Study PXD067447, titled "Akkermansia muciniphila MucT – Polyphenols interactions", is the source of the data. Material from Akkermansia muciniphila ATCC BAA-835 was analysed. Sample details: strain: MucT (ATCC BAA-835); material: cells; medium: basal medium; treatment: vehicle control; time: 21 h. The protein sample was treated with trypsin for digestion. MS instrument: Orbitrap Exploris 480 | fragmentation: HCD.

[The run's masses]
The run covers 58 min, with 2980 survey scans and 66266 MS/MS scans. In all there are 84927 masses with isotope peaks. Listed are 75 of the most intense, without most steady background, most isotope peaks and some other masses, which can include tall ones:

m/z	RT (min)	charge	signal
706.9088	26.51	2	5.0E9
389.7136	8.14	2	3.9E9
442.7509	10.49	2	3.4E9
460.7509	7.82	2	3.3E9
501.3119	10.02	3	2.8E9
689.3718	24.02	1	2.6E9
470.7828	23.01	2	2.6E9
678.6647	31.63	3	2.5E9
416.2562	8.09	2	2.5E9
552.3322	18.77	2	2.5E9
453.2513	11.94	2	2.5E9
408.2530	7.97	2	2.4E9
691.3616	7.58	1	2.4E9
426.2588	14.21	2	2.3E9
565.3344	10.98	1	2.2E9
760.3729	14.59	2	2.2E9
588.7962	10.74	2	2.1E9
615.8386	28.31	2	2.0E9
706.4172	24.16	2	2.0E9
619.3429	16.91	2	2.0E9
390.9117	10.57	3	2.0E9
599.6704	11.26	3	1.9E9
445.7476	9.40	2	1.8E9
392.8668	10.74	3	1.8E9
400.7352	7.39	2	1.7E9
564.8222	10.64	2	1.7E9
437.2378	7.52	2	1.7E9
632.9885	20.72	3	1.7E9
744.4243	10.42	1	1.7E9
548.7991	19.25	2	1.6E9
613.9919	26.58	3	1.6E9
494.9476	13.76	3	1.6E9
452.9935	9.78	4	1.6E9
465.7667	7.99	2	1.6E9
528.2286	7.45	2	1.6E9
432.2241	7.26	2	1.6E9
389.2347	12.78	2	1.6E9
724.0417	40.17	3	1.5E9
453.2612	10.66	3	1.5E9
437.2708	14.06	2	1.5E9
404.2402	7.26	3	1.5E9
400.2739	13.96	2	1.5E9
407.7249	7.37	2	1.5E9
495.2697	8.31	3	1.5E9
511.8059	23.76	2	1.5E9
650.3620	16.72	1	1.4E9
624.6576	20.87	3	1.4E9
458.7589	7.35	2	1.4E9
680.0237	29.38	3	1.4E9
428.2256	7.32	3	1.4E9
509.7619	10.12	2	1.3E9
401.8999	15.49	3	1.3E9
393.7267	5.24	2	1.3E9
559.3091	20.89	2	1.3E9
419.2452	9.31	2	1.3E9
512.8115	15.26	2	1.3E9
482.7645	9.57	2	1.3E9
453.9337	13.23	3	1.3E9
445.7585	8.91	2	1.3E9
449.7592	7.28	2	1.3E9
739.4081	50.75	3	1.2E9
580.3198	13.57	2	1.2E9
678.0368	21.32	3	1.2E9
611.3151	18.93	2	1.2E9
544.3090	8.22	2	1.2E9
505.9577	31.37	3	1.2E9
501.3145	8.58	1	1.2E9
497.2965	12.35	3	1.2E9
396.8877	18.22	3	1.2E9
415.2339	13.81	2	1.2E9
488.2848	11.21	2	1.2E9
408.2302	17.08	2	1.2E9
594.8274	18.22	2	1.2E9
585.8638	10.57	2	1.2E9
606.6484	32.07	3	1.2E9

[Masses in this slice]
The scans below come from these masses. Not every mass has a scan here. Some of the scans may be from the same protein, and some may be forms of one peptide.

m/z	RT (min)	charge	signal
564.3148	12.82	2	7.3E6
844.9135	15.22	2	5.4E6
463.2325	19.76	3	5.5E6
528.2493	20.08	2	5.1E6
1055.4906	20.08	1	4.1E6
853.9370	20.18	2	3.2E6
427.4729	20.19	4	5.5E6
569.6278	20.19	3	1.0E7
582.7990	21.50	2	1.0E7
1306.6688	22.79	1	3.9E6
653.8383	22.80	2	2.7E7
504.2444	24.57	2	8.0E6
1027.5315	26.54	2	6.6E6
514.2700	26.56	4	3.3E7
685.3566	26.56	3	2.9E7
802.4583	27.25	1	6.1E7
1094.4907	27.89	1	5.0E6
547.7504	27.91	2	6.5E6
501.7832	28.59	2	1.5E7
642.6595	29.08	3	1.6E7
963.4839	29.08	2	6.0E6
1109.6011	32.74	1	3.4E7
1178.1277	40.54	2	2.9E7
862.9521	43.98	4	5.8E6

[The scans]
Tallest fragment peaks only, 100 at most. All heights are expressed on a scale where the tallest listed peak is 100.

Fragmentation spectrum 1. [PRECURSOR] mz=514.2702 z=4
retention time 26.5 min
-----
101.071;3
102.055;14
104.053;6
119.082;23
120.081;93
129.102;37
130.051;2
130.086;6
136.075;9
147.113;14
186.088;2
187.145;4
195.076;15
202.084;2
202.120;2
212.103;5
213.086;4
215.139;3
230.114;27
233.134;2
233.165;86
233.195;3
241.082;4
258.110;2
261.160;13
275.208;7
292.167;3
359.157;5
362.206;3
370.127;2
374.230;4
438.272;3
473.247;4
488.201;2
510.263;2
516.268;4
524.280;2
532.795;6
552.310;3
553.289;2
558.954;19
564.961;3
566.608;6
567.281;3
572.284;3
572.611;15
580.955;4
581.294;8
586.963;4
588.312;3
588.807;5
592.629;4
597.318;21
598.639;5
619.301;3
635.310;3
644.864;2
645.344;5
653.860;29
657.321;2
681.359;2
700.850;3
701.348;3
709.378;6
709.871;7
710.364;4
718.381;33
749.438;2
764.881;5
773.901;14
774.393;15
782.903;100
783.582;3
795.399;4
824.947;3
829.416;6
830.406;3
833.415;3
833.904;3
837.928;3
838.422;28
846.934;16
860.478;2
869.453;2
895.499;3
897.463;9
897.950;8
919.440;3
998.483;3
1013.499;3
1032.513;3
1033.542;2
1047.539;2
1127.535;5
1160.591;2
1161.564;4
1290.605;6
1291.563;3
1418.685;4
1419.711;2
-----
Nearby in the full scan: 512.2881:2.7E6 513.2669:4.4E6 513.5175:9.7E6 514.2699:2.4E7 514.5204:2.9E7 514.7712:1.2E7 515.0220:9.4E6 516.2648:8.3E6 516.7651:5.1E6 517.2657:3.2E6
Possible identities: {"FITQEEIERINENYKK": 0.99}
Fragment annotation:
| m/z | ion |
|---|---|
| 782.903 | y12 2+ |
| 120.081 | Imm-F |
| 233.165 | a2 |
| 129.102 | y1-H2O |
| 718.381 | y11 2+ |
| 653.860 | y10 2+ |
| 838.422 | y13-NH3 2+ |
| 230.114 | internal TQ |
| 597.318 | y9 2+ |
| 846.934 | y13 2+ |
| 774.393 | y12-NH3 2+ |
| 102.055 | Imm-E |
| 147.113 | y1 |
| 773.901 | y12-H2O 2+ |
| 261.160 | b2 |
| 136.075 | Imm-Y |
| 897.463 | y14 2+ |
| 275.208 | y2 |
| 709.871 | y11-NH3 2+ |
| 709.378 | y11-H2O 2+ |
| 130.086 | y1-NH3 |
| 532.795 | y8 2+ |
| 588.807 | y9-NH3 2+ |
| 598.639 | y14 3+ |
| 359.157 | internal TQE |
| 212.103 | internal TQ-H2O |
| 645.344 | y10-NH3 2+ |
| 187.145 | internal IT-CO |
| 795.399 | y6 |
| 101.071 | Imm-Q |
| 619.301 | b5 |
| 292.167 | internal YK |
| 438.272 | y3 |
| 552.310 | y4 |
| 362.206 | b3 |
| 588.312 | y9-H2O 2+ |
| 215.139 | internal IT |
| 837.928 | y13-H2O 2+ |
| 564.961 | y13 3+ |
| 202.120 | internal TQ-CO |
| 488.201 | internal TQEE |
| 258.110 | internal QE |
| 524.280 | y8-NH3 2+ |
| 681.359 | y5 |

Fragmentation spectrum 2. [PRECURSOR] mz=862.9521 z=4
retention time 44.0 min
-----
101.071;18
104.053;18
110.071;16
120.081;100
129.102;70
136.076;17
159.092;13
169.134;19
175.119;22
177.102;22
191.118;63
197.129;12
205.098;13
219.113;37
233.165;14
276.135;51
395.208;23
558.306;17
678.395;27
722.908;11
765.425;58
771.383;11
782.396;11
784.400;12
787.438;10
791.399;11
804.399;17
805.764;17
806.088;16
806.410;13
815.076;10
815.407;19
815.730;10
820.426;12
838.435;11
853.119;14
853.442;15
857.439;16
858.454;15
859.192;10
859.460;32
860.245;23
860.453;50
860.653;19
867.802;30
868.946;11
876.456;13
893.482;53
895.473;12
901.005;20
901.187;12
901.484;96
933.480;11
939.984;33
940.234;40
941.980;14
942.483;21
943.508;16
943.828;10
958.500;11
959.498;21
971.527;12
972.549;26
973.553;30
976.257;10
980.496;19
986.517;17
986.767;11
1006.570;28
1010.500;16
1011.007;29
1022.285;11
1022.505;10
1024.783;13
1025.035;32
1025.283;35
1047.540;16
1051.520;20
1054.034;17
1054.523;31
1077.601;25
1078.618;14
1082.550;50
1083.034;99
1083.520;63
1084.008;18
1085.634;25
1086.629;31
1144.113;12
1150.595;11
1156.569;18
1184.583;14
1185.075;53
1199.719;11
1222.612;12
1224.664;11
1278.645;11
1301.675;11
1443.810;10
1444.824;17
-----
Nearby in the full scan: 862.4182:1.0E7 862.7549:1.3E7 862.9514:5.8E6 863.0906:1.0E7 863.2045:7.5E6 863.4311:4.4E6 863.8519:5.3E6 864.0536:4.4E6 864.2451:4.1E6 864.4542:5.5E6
Possible identities: {"KDNAAAGAFYRELAEKFPSSAFALQSGGYLLR": 0.90}
Fragment annotation:
| m/z | ion |
|---|---|
| 120.081 | Imm-F |
| 765.425 | y7 |
| 893.482 | y8 |
| 1054.523 | b30 3+ |
| 1006.570 | y9 |
| 678.395 | y6 |
| 1077.601 | y10 |
| 175.119 | y1 |
| 942.483 | b17 2+ isotope |
| 815.407 | b23 3+ isotope |
| 101.071 | Imm-Q |
| 804.399 | b15 2+ |
| 136.076 | Imm-Y |
| 857.439 | y16 2+ |
| 858.454 | p-H2O 4+ |
| 941.980 | b17 2+ |
| 876.456 | y8-NH3 |
| 1278.645 | b24 2+ |
| 933.480 | b17-NH3 2+ |
| 1224.664 | y11 |
| 791.399 | b22 3+ |
| 815.076 | b23 3+ |
Apparently also in the isolation window: AFGFGSCDPMEGSTIIINAEKLER (3+, m/z 862.42): b2 219.113, b3 276.135, y7 859.460, y8 972.549, y9 1085.634, y13 1443.810

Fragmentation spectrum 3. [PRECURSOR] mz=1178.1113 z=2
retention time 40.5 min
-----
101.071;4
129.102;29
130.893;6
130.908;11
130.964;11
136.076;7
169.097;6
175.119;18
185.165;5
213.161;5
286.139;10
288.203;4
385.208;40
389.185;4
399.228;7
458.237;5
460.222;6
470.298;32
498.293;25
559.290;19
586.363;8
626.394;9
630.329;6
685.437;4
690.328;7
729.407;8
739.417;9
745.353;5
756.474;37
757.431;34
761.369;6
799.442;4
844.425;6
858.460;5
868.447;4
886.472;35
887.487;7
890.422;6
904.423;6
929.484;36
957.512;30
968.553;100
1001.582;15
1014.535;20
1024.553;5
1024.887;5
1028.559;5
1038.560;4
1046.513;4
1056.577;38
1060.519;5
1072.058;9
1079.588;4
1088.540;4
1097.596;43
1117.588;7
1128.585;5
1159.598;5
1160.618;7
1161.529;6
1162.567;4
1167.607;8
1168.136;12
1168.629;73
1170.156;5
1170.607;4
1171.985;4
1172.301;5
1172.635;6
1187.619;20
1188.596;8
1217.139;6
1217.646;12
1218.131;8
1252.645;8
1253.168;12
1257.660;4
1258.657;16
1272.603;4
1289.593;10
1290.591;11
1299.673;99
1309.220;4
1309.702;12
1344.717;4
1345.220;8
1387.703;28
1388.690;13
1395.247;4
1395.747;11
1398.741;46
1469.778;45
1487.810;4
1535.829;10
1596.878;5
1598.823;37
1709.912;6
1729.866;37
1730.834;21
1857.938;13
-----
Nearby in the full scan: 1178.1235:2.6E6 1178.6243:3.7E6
Possible identities: unassigned
Seems to contain ions of: VLDGIKMEAVMAEPDAVNALIR (2+, m/z 1178.13): y1 175.119, b2 213.161, y2 288.203, b4 385.208, b5 498.293, y5 586.363, y6 685.437, y7 756.474, b7 757.431, b8 886.472, b9 957.512, y9 968.553, b10 1056.577, y10 1097.596, y11 1168.629, b11 1187.619, b12 1258.657, y12 1299.673, b13 1387.703, y13 1398.741, y14 1469.778, y15 1598.823, y16 1729.866

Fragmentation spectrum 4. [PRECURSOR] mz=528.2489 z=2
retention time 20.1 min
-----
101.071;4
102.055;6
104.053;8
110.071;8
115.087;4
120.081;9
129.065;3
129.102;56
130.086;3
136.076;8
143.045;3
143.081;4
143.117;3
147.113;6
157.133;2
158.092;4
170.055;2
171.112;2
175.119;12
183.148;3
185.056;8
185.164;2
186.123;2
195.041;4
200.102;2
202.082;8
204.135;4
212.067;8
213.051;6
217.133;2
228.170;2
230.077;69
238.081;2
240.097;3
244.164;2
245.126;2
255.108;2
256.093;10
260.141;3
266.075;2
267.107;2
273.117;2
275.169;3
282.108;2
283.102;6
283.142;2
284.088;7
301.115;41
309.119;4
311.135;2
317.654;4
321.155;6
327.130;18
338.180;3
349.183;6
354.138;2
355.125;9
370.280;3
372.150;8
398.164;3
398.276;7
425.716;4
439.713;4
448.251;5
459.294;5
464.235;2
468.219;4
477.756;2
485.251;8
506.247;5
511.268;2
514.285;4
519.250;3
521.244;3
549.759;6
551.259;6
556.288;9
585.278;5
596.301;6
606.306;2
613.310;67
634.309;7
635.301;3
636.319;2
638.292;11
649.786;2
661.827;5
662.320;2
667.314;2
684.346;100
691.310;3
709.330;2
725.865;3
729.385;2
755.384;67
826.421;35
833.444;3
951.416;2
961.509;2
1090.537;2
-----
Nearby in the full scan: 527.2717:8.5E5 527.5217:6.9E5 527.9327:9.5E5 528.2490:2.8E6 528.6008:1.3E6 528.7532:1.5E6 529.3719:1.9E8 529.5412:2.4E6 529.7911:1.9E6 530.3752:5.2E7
Possible identities: {"DNAAAGAFYR": 0.99}
Fragment annotation:
| m/z | ion |
|---|---|
| 684.346 | y6 |
| 230.077 | b2 |
| 613.310 | y5 |
| 755.384 | y7 |
| 301.115 | b3 |
| 826.421 | y8 |
| 175.119 | y1 |
| 355.125 | b4-NH3 |
| 120.081 | Imm-F |
| 556.288 | y4 |
| 372.150 | b4 |
| 136.076 | Imm-Y |
| 202.082 | a2 |
| 485.251 | y3 |
| 212.067 | b2-H2O |
| 284.088 | b3-NH3 |
| 213.051 | b2-NH3 |
| 283.102 | b3-H2O |
| 321.155 | y2-NH3 |
| 115.087 | internal AA-CO |
| 158.092 | y1-NH3 |
| 143.081 | internal AA |
| 101.071 | internal AG-CO |
| 338.180 | y2 |
| 129.065 | internal AG |
| 354.138 | b4-H2O |
| 273.117 | a3 |
| 667.314 | y6-NH3 |
| 200.102 | internal AAG |

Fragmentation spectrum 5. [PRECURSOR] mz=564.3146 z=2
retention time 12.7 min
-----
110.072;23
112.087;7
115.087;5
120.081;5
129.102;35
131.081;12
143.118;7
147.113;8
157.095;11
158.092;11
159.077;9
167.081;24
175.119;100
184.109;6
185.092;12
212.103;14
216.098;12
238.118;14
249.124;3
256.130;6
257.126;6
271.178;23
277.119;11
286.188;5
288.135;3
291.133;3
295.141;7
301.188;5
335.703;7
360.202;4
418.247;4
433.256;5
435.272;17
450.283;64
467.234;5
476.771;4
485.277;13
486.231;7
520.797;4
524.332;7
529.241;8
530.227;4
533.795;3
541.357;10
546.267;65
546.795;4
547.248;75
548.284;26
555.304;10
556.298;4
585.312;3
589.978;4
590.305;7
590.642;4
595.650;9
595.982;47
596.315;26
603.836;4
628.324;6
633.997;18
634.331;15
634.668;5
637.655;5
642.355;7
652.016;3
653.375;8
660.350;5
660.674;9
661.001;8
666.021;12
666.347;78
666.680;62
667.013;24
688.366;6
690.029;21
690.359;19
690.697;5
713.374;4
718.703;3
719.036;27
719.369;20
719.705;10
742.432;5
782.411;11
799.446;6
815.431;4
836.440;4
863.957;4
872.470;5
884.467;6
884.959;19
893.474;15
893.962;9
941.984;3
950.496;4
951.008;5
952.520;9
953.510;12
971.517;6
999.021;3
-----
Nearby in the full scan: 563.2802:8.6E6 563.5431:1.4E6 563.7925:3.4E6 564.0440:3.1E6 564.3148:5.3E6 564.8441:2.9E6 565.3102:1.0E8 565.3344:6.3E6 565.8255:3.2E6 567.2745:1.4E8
Possible identities: {"SAGLEEPIRR": 0.99}
Fragment annotation:
| m/z | ion |
|---|---|
| 175.119 | y1 |
| 485.277 | y8 2+ |
| 216.098 | b3 |
| 953.510 | b9 |
| 131.081 | a2 |
| 782.411 | y6-NH3 |
| 158.092 | y1-NH3 |
| 541.357 | y4 |
| 555.304 | p-H2O 2+ |
| 159.077 | b2 |
| 952.520 | y8-NH3 |
| 653.375 | y5-NH3 |
| 524.332 | y4-NH3 |
| 335.703 | y5 2+ |
| 112.087 | Imm-R-NH3 |
| 799.446 | y6 |
| 520.797 | y9 2+ |

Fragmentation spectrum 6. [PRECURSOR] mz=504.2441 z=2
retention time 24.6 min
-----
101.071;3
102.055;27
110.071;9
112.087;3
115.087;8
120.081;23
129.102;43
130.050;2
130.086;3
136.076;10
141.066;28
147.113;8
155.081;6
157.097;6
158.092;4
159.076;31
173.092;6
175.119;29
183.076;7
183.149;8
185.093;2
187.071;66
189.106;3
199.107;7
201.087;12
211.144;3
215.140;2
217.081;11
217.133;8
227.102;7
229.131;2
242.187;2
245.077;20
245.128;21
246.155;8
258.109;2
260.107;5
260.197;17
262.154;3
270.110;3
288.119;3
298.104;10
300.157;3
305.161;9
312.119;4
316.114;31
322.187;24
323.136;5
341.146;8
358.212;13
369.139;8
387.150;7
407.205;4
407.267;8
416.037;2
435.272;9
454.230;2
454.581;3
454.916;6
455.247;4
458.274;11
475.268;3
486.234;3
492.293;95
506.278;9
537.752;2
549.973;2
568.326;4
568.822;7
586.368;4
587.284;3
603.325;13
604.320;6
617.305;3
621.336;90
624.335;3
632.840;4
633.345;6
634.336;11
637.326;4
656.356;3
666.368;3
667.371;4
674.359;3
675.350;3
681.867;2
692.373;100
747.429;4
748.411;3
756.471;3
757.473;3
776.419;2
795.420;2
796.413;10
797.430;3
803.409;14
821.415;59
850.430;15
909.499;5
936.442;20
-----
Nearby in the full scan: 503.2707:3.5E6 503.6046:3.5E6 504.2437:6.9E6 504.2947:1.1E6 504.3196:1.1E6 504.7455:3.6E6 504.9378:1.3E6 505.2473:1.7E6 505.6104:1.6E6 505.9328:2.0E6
Possible identities: {"ADEAEGLFR": 0.99}
Fragment annotation:
| m/z | ion |
|---|---|
| 692.373 | y6 |
| 492.293 | y4 |
| 621.336 | y5 |
| 187.071 | b2 |
| 821.415 | y7 |
| 316.114 | b3 |
| 159.076 | a2 |
| 175.119 | y1 |
| 102.055 | Imm-E |
| 322.187 | y2 |
| 120.081 | Imm-F |
| 936.442 | y8 |
| 245.077 | internal DE |
| 803.409 | y7-H2O |
| 603.325 | y5-H2O |
| 201.087 | internal EA |
| 217.081 | internal DE-CO |
| 298.104 | b3-H2O |
| 305.161 | y2-NH3 |
| 435.272 | y3 |
| 369.139 | b4-H2O |
| 387.150 | b4 |
| 183.076 | internal EA-H2O |
| 173.092 | internal EA-CO |
| 158.092 | y1-NH3 |
| 475.268 | y4-NH3 |
| 675.350 | y6-NH3 |
| 288.119 | a3 |
| 674.359 | y6-H2O |
| 112.087 | Imm-R-NH3 |
| 300.157 | internal EGL |
| 258.109 | internal AEG |
Apparently also in the isolation window: GVCLQVMTR (2+, m/z 503.76): b2 157.097, b3 260.107, y3 407.205, y4 506.278, y5 634.336, y7 850.430

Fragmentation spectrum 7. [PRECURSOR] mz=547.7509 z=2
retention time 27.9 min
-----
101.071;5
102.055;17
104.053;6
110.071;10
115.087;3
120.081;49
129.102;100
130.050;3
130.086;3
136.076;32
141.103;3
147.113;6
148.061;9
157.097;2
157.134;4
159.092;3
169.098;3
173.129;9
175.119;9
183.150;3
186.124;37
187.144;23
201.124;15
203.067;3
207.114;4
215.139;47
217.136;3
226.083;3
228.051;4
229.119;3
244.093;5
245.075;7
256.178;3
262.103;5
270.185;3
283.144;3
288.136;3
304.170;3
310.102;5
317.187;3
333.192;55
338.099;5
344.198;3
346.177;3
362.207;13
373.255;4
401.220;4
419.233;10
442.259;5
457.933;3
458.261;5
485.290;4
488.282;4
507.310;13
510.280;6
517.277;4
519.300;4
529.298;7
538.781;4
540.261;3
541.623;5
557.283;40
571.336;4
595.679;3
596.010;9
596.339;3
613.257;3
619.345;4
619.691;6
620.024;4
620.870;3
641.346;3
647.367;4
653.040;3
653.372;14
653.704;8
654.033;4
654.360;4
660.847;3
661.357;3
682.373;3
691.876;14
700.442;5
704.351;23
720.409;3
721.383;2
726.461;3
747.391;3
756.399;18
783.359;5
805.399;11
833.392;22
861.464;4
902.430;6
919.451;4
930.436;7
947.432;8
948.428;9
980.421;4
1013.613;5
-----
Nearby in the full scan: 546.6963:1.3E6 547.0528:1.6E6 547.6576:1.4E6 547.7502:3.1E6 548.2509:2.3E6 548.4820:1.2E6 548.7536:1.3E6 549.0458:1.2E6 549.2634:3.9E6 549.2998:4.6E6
Possible identities: {"RVWDFENE": 0.99}
Fragment annotation:
| m/z | ion |
|---|---|
| 120.081 | Imm-F |
| 557.283 | b4 |
| 704.351 | b5 |
| 833.392 | b6 |
| 102.055 | Imm-E |
| 805.399 | a6 |
| 148.061 | y1 |
| 948.428 | b7 isotope |
| 947.432 | b7 |
| 245.075 | y2-NH3 |
| 262.103 | y2 |
| 244.093 | y2-H2O |
| 442.259 | b3 |
| 256.178 | b2 |
| 159.092 | Imm-W |
| 130.050 | y1-H2O |
| 540.261 | b4-NH3 |

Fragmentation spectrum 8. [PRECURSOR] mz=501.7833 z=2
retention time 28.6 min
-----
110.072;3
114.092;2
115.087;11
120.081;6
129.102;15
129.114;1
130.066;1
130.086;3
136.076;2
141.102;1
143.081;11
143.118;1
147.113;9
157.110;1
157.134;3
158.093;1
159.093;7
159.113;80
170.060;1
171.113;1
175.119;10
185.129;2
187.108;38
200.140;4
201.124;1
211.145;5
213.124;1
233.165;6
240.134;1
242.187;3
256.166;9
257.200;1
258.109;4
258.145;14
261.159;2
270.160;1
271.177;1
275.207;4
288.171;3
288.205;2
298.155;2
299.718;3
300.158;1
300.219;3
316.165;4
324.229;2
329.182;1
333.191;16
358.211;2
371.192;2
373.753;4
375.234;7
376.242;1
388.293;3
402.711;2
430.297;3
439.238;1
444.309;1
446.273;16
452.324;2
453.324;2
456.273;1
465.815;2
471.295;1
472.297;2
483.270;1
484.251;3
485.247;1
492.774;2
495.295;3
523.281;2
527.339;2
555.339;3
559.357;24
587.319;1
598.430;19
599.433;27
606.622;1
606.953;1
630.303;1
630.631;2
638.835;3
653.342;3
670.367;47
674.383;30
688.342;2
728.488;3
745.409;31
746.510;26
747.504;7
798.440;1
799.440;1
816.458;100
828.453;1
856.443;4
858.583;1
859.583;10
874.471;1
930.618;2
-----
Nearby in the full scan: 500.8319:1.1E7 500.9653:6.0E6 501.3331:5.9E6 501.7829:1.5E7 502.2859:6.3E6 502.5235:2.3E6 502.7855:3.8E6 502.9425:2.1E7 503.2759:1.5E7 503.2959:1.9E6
Possible identities: {"SVAADLASLR": 0.99}
Fragment annotation:
| m/z | ion |
|---|---|
| 816.458 | y8 |
| 159.113 | a2 |
| 187.108 | b2 |
| 674.383 | y6 |
| 559.357 | y5 |
| 446.273 | y4 |
| 258.145 | b3 |
| 175.119 | y1 |
| 375.234 | y3 |
| 258.109 | internal AAD |
| 157.134 | internal LA-CO |
| 185.129 | internal LA |
| 358.211 | y3-NH3 |
| 492.774 | p-H2O 2+ |
| 288.205 | y2 |
| 371.192 | internal AADL |
| 171.113 | internal VA |
| 143.118 | internal VA-CO |
| 329.182 | b4 |
| 240.134 | b3-H2O |
| 828.453 | b9 |
| 158.093 | y1-NH3 |
| 129.114 | Imm-R |
| 798.440 | y8-H2O |
| 271.177 | y2-NH3 |
| 201.124 | internal SL |
| 157.110 | y1-H2O |
| 300.158 | internal ADL |
Apparently also in the isolation window: AAIFPLLKK (2+, m/z 500.83): b2 143.081, y1 147.113, b3 256.166, y2 275.207, y3 388.293, y5 598.430, y7 858.583

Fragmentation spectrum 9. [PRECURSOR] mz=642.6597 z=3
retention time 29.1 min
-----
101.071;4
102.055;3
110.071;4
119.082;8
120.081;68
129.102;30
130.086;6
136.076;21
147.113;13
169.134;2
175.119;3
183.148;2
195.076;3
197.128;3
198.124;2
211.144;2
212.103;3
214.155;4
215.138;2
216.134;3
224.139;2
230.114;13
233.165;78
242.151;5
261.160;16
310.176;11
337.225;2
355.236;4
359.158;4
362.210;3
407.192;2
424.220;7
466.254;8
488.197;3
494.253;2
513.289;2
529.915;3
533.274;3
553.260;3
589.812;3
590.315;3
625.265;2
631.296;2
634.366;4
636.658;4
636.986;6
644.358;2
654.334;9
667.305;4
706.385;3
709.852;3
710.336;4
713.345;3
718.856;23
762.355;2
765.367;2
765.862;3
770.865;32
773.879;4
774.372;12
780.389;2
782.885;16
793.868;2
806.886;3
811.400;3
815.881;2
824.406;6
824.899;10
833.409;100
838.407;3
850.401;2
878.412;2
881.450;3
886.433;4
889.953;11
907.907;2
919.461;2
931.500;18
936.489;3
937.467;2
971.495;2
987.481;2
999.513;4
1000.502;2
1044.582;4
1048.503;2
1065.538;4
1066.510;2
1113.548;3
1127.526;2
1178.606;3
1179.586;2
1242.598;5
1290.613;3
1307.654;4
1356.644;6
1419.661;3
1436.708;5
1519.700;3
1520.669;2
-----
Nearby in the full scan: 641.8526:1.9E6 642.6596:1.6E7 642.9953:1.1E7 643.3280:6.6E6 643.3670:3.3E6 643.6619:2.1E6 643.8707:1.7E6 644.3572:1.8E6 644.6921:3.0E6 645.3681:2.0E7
Compared with scan 1, this peptide measures about 128.09 Da lighter. The peaks in common include scan 1's b2, b3 and y1. Moved by the same mass, divided by the ion's charge: scan 1's y3 to 310.176 (y2 here), y4 to 424.220 (y3 here), y5 to 553.260 (y4 here), y6 to 667.305 (y5 here), y9 2+ to 533.274 (y8 2+ here).
Possible identities: {"FITQEEIERINENYK": 0.99}
Fragment annotation:
| m/z | ion |
|---|---|
| 833.409 | y13 2+ |
| 233.165 | a2 |
| 120.081 | Imm-F |
| 129.102 | y1-H2O |
| 718.856 | y11 2+ |
| 136.076 | Imm-Y |
| 261.160 | b2 |
| 782.885 | y12 2+ |
| 230.114 | internal TQ |
| 147.113 | y1 |
| 774.372 | y12-NH3 2+ |
| 889.953 | y14 2+ |
| 310.176 | y2 |
| 824.899 | y13-NH3 2+ |
| 654.334 | y10 2+ |
| 424.220 | y3 |
| 130.086 | y1-NH3 |
| 824.406 | y13-H2O 2+ |
| 636.986 | p-NH3 3+ |
| 1436.708 | y11 |
| 359.158 | internal TQE |
| 773.879 | y12-H2O 2+ |
| 667.305 | y5 |
| 1065.538 | y8 |
| 710.336 | y11-NH3 2+ |
| 636.658 | p-H2O 3+ |
| 1307.654 | y10 |
| 101.071 | Imm-Q |
| 102.055 | Imm-E |
| 488.197 | internal TQEE |
| 590.315 | y9 2+ isotope |
| 936.489 | y7 |
| 589.812 | y9 2+ |
| 197.128 | internal IT-H2O |
| 212.103 | internal TQ-H2O |
| 533.274 | y8 2+ |
| 553.260 | y4 |
| 362.210 | b3 |
| 709.852 | y11-H2O 2+ |
| 780.389 | y6 |
| 919.461 | y7-NH3 |
| 1048.503 | y8-NH3 |
| 215.138 | internal IT |
| 407.192 | y3-NH3 |

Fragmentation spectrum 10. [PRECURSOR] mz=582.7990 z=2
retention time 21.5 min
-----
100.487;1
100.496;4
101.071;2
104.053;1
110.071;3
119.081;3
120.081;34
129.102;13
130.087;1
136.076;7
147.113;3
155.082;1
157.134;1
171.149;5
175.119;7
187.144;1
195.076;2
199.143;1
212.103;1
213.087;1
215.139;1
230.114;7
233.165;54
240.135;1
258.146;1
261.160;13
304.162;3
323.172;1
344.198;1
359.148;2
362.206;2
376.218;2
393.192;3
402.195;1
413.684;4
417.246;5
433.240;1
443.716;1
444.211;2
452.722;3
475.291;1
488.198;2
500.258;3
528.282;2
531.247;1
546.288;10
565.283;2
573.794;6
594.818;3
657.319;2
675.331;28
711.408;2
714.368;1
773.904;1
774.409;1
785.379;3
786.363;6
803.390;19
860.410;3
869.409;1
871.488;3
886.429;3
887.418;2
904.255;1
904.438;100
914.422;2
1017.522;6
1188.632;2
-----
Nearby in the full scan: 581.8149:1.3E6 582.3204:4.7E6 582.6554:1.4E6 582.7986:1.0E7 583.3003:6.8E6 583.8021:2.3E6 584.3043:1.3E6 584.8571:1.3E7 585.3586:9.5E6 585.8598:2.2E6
Relative to scan 9, this peptide measures about 761.37 Da lighter. Shared peaks include scan 9's b2 and b3. Moved by the same mass, divided by the ion's charge: scan 9's y7 to 175.119 (y1 here), y8 to 304.162 (y2 here), y10 to 546.288 (y4 here), y11 to 675.331 (y5 here), y12 2+ to 402.195 (y6 2+ here).
Possible identities: {"FITQEEIER": 0.99}
Fragment annotation:
| m/z | ion |
|---|---|
| 904.438 | y7 |
| 233.165 | a2 |
| 120.081 | Imm-F |
| 675.331 | y5 |
| 803.390 | y6 |
| 261.160 | b2 |
| 546.288 | y4 |
| 175.119 | y1 |
| 230.114 | internal TQ |
| 1017.522 | y8 |
| 786.363 | y6-NH3 |
| 573.794 | p-H2O 2+ |
| 417.246 | y3 |
| 304.162 | y2 |
| 500.258 | y8-H2O 2+ |
| 452.722 | y7 2+ |
| 886.429 | y7-H2O |
| 393.192 | y6-H2O 2+ |
| 785.379 | y6-H2O |
| 362.206 | b3 |
| 657.319 | y5-H2O |
| 444.211 | y7-NH3 2+ |
| 887.418 | y7-NH3 |
| 101.071 | Imm-Q |
| 488.198 | internal TQEE |
| 528.282 | y4-H2O |
| 215.139 | internal IT |
| 212.103 | internal TQ-H2O |
| 402.195 | y6 2+ |
| 344.198 | b3-H2O |
| 443.716 | y7-H2O 2+ |
| 187.144 | internal IT-CO |

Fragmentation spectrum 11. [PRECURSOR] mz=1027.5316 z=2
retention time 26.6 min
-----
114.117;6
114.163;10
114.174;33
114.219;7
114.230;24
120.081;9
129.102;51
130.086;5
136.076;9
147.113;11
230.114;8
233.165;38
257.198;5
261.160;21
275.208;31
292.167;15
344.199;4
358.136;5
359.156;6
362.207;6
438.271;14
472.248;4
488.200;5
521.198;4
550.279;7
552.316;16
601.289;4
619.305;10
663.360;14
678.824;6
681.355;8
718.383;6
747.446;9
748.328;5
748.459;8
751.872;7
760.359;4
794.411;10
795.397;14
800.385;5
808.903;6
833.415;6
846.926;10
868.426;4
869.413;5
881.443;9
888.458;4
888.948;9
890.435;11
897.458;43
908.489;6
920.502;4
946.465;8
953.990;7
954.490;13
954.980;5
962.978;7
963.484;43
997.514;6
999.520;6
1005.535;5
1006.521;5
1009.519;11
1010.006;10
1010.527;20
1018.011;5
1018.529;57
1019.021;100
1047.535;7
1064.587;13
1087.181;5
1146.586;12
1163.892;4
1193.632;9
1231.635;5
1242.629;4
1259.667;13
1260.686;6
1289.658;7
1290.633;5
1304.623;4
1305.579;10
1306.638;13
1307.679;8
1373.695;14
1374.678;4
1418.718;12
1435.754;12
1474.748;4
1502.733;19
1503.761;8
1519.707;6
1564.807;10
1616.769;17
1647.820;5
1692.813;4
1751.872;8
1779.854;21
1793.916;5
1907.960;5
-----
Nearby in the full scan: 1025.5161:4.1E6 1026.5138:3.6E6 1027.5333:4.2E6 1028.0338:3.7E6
The same neutral mass as scan 1, in a different charge state and at about the same time. Recurring here: scan 1's y2, y3, y4, y5, y6, y11 2+, y13 2+ and y14 2+.
Possible identities: {"FITQEEIERINENYKK": 0.99}
Fragment annotation:
| m/z | ion |
|---|---|
| 1019.021 | p-NH3 2+ |
| 1018.529 | p-H2O 2+ |
| 129.102 | y1-H2O |
| 897.458 | y14 2+ |
| 233.165 | a2 |
| 275.208 | y2 |
| 261.160 | b2 |
| 1779.854 | b14 |
| 1502.733 | b12 |
| 1616.769 | b13 |
| 552.316 | y4 |
| 292.167 | internal YK |
| 438.271 | y3 |
| 1373.695 | b11 |
| 795.397 | y6 |
| 1259.667 | b10 |
| 954.490 | b15 2+ |
| 1064.587 | y8 |
| 1146.586 | b9 |
| 1435.754 | y11 |
| 1418.718 | y11-NH3 |
| 147.113 | y1 |
| 890.435 | b14 2+ |
| 846.926 | y13 2+ |
| 1564.807 | y12 |
| 619.305 | b5 |
| 881.443 | b14-H2O 2+ |
| 888.948 | y14-NH3 2+ |
| 1193.632 | y9 |
| 136.076 | Imm-Y |
| 120.081 | Imm-F |
| 1751.872 | a14 |
| 681.355 | y5 |
| 230.114 | internal TQ |
| 953.990 | y15 2+ |
| 751.872 | b12 2+ |
| 718.383 | y11 2+ |
| 808.903 | b13 2+ |
| 908.489 | y7 |
| 359.156 | internal TQE |
| 362.207 | b3 |
| 1793.916 | y14 |
| 130.086 | y1-NH3 |
| 488.200 | internal TQEE |
| 257.198 | y2-H2O |
| 358.136 | internal NEN |
| 800.385 | b13-NH3 2+ |
| 1907.960 | b15 |
| 601.289 | b5-H2O |
| 1242.629 | b10-NH3 |
| 521.198 | internal NENY |
| 472.248 | b4-H2O |
| 888.458 | y14-H2O 2+ |
| 344.199 | b3-H2O |
| 1474.748 | a12 |

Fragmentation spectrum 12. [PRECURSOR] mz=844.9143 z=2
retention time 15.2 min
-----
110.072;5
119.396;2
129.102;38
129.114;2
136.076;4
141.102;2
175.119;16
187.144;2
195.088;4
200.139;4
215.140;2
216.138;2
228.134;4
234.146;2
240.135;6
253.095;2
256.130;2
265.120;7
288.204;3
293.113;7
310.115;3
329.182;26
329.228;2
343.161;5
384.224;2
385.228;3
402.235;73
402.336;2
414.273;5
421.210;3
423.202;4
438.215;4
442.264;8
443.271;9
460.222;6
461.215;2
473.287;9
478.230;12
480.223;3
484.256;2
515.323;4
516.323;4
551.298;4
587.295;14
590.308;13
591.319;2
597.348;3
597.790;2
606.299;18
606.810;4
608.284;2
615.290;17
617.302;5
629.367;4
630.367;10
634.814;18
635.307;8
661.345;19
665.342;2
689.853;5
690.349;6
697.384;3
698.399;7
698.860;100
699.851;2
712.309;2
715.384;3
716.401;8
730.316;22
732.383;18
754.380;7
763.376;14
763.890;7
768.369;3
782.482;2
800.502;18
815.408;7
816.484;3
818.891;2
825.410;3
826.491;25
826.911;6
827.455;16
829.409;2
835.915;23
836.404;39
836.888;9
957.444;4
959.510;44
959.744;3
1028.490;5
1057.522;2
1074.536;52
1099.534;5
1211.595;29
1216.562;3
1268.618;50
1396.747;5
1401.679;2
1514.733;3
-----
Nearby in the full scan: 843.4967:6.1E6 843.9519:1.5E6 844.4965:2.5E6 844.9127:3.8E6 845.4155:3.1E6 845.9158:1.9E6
Possible identities: no confident match

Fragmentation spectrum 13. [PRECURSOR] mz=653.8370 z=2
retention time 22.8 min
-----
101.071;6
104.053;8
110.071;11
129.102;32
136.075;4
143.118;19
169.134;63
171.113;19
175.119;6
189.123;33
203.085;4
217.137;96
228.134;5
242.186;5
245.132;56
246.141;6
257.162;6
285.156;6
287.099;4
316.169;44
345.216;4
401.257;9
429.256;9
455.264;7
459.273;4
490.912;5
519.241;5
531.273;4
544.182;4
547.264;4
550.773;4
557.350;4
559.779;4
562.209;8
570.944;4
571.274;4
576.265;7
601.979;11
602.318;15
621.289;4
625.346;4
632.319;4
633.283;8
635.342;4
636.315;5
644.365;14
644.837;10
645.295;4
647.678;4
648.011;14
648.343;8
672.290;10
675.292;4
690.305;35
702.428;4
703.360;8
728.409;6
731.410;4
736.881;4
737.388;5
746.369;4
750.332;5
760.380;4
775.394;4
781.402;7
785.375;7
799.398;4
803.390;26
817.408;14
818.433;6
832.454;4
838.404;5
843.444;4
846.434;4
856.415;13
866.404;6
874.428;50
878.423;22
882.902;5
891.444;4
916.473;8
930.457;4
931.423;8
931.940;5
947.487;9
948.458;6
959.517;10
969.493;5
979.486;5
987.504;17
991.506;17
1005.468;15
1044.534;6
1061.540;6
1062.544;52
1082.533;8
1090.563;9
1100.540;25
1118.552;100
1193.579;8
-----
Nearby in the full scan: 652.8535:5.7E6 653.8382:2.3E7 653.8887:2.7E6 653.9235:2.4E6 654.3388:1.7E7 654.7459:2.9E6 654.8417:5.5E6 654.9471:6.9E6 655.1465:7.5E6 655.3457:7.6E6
Possible identities: {"LMALKSSTDGGGLG": 0.99}
Fragment annotation:
| m/z | ion |
|---|---|
| 1118.552 | b12 |
| 217.137 | a2 |
| 245.132 | b2 |
| 1062.544 | y12 |
| 316.169 | b3 |
| 189.123 | y2 |
| 1100.540 | b12-H2O |
| 878.423 | y10 |
| 171.113 | y2-H2O |
| 991.506 | y11 |
| 644.837 | p-H2O 2+ |
| 429.256 | b4 |
| 947.487 | b9 |
| 401.257 | a4 |
| 1090.563 | a12 |
| 104.053 | Imm-M |
| 1193.579 | y13 |
| 576.265 | y7 |
| 285.156 | y4-H2O |
| 1044.534 | y12-H2O |
| 1061.540 | b11 |
| 246.141 | y3 |
| 750.332 | y9 |
| 228.134 | y3-H2O |
| 242.186 | internal LK |
| 559.779 | b12 2+ |
| 645.295 | y8-H2O |
| 557.350 | b5 |
| 531.273 | b11 2+ |
| 550.773 | b12-H2O 2+ |
| 731.410 | b7 |
| 287.099 | internal DGGG |
| 203.085 | internal MA |
| 832.454 | b8 |
| 930.457 | b9-NH3 |

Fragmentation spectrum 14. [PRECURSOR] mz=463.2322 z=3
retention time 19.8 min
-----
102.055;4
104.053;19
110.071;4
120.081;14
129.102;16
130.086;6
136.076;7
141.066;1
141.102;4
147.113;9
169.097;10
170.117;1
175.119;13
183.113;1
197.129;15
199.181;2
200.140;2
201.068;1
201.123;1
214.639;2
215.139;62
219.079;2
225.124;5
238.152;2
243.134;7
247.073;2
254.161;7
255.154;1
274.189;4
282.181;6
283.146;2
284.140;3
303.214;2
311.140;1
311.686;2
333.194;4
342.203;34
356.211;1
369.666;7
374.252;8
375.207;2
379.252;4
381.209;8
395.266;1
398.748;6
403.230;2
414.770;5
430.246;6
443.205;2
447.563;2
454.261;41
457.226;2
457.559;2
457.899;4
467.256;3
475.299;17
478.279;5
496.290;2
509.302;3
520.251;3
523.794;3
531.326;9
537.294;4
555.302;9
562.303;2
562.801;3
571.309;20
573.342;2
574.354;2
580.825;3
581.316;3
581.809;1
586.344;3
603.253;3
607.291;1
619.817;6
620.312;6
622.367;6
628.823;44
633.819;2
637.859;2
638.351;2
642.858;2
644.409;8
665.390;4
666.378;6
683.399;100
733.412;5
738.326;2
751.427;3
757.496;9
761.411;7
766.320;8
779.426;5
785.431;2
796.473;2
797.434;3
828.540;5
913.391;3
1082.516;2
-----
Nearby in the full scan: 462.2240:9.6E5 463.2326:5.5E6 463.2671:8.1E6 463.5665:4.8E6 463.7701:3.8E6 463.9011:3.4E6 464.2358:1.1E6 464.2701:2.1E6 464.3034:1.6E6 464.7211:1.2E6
Possible identities: {"MDAREYFTAKR": 0.99}
Fragment annotation:
| m/z | ion |
|---|---|
| 628.823 | y10 2+ |
| 571.309 | y9 2+ |
| 104.053 | Imm-M |
| 475.299 | y4 |
| 120.081 | Imm-F |
| 175.119 | y1 |
| 374.252 | y3 |
| 766.320 | b6 |
| 381.209 | y9 3+ |
| 136.076 | Imm-Y |
| 622.367 | y5 |
| 620.312 | y10-NH3 2+ |
| 619.817 | y10-H2O 2+ |
| 102.055 | Imm-E |
| 603.253 | b5 |
| 562.801 | y9-NH3 2+ |
| 520.251 | internal AREY |
| 913.391 | b7 |
| 303.214 | y2 |
| 738.326 | a6 |
| 238.152 | y4 2+ |
| 457.559 | p-NH3 3+ |
| 219.079 | a2 |
| 311.686 | y5 2+ |
| 785.431 | y6 |
| 457.226 | p-H2O 3+ |
| 247.073 | b2 |
| 562.303 | y9-H2O 2+ |
| 607.291 | b10 2+ |
Apparently also in the isolation window: ELPRPWK (2+, m/z 463.27): y1 147.113, b2 243.134, y2 333.194, y3 430.246, b4 496.290, y4 586.344, y5 683.399

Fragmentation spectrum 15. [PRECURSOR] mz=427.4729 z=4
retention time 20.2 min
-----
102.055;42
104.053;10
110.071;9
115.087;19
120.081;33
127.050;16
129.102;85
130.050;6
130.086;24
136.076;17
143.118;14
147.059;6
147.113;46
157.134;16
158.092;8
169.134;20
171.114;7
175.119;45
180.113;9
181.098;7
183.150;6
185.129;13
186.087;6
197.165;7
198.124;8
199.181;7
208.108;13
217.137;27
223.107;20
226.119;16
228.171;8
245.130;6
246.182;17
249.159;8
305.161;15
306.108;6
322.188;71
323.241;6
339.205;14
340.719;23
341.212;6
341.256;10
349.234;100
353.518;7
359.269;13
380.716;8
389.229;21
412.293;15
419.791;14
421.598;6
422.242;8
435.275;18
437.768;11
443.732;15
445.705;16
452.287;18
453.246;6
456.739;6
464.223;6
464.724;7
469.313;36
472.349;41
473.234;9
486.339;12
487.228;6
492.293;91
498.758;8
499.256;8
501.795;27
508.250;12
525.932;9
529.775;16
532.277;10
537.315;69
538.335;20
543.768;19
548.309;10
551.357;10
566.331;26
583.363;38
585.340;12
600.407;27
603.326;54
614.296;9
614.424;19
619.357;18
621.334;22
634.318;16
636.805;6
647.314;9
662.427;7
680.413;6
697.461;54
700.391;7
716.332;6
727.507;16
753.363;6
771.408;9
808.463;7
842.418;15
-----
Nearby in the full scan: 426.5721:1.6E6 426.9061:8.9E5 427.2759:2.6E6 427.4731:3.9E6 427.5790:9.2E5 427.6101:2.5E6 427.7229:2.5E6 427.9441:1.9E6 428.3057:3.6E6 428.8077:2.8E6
Relative to scan 6, the neutral mass is about 699.39 Da heavier. The peaks in common include that scan's y1, y2, y3, y4 and y5.
Possible identities: {"LMNRGKADEAEGLFR": 0.99}
Fragment annotation:
| m/z | ion |
|---|---|
| 492.293 | y4 |
| 322.188 | y2 |
| 603.326 | y5-H2O |
| 175.119 | y1 |
| 102.055 | Imm-E |
| 120.081 | Imm-F |
| 217.137 | a2 |
| 621.334 | y5 |
| 543.768 | b10 2+ |
| 435.275 | y3 |
| 305.161 | y2-NH3 |
| 443.732 | b8 2+ |
| 508.250 | b9 2+ |
| 104.053 | Imm-M |
| 158.092 | y1-NH3 |
| 700.391 | b6 |
| 245.130 | b2 |
| 636.805 | b12 2+ |
Apparently also in the isolation window: KVIAGNPQLLVK (3+, m/z 427.28): y1 147.113, b2 228.171, y2 246.182, b3 341.256, b4 412.293, b5 469.313, y4 472.349, y5 600.407, b7 680.413, y6 697.461, b8 808.463

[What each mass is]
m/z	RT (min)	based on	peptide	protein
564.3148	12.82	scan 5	SAGLEEPIRR	cobQ
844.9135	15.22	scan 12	unassigned	-
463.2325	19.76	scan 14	MDAREYFTAKR	cobQ
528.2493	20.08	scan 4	DNAAAGAFYR	Ancillary SecYEG translocon subunit/Cell division coordinator CpoB TPR domain-containing protein (B2UQZ7)
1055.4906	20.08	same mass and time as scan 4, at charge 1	DNAAAGAFYR	Ancillary SecYEG translocon subunit/Cell division coordinator CpoB TPR domain-containing protein (B2UQZ7)
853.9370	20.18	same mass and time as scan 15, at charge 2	LMNRGKADEAEGLFR	Ancillary SecYEG translocon subunit/Cell division coordinator CpoB TPR domain-containing protein (B2UQZ7)
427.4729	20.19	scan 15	LMNRGKADEAEGLFR	Ancillary SecYEG translocon subunit/Cell division coordinator CpoB TPR domain-containing protein (B2UQZ7)
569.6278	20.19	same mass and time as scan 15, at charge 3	LMNRGKADEAEGLFR	Ancillary SecYEG translocon subunit/Cell division coordinator CpoB TPR domain-containing protein (B2UQZ7)
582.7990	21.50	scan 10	FITQEEIER	beta-N-acetylhexosaminidase (B2UQX3)
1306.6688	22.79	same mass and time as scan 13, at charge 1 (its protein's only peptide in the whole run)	LMALKSSTDGGGLG	Uncharacterized protein (B2UPG6) (rests on one peptide)
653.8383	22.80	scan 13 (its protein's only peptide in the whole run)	LMALKSSTDGGGLG	Uncharacterized protein (B2UPG6) (rests on one peptide)
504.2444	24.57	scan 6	ADEAEGLFR	Ancillary SecYEG translocon subunit/Cell division coordinator CpoB TPR domain-containing protein (B2UQZ7)
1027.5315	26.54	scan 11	FITQEEIERINENYKK	beta-N-acetylhexosaminidase (B2UQX3)
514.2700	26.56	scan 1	FITQEEIERINENYKK	beta-N-acetylhexosaminidase (B2UQX3)
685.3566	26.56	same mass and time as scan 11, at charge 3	FITQEEIERINENYKK	beta-N-acetylhexosaminidase (B2UQX3)
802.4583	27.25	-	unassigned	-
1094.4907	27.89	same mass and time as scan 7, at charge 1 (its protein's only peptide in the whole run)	RVWDFENE	DUF3820 family protein (B2UQV7) (rests on one peptide)
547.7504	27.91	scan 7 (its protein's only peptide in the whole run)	RVWDFENE	DUF3820 family protein (B2UQV7) (rests on one peptide)
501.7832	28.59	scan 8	SVAADLASLR	cobQ
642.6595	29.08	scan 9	FITQEEIERINENYK	beta-N-acetylhexosaminidase (B2UQX3)
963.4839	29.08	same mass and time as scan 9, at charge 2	FITQEEIERINENYK	beta-N-acetylhexosaminidase (B2UQX3)
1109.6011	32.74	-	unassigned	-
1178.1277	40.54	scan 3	unassigned	-
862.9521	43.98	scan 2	KDNAAAGAFYRELAEKFPSSAFALQSGGYLLR	Ancillary SecYEG translocon subunit/Cell division coordinator CpoB TPR domain-containing protein (B2UQZ7)

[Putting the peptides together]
- Scans 1, 9, 10 and 11: 3 peptides of beta-N-acetylhexosaminidase (Amuc_1032, B2UQX3). These scans cover residues 496-511 of its 518 residues.
- Scans 2, 4, 6 and 15: 4 peptides of Ancillary SecYEG translocon subunit/Cell division coordinator CpoB TPR domain-containing protein (Amuc_1056, B2UQZ7). These scans cover residues 155-169 and 195-226 of its 245 residues.
- Scans 5, 8 and 14: 3 peptides of Cobyric acid synthase (cobQ, B2UM57). These scans cover residues 465-475 and 669-688 of its 858 residues.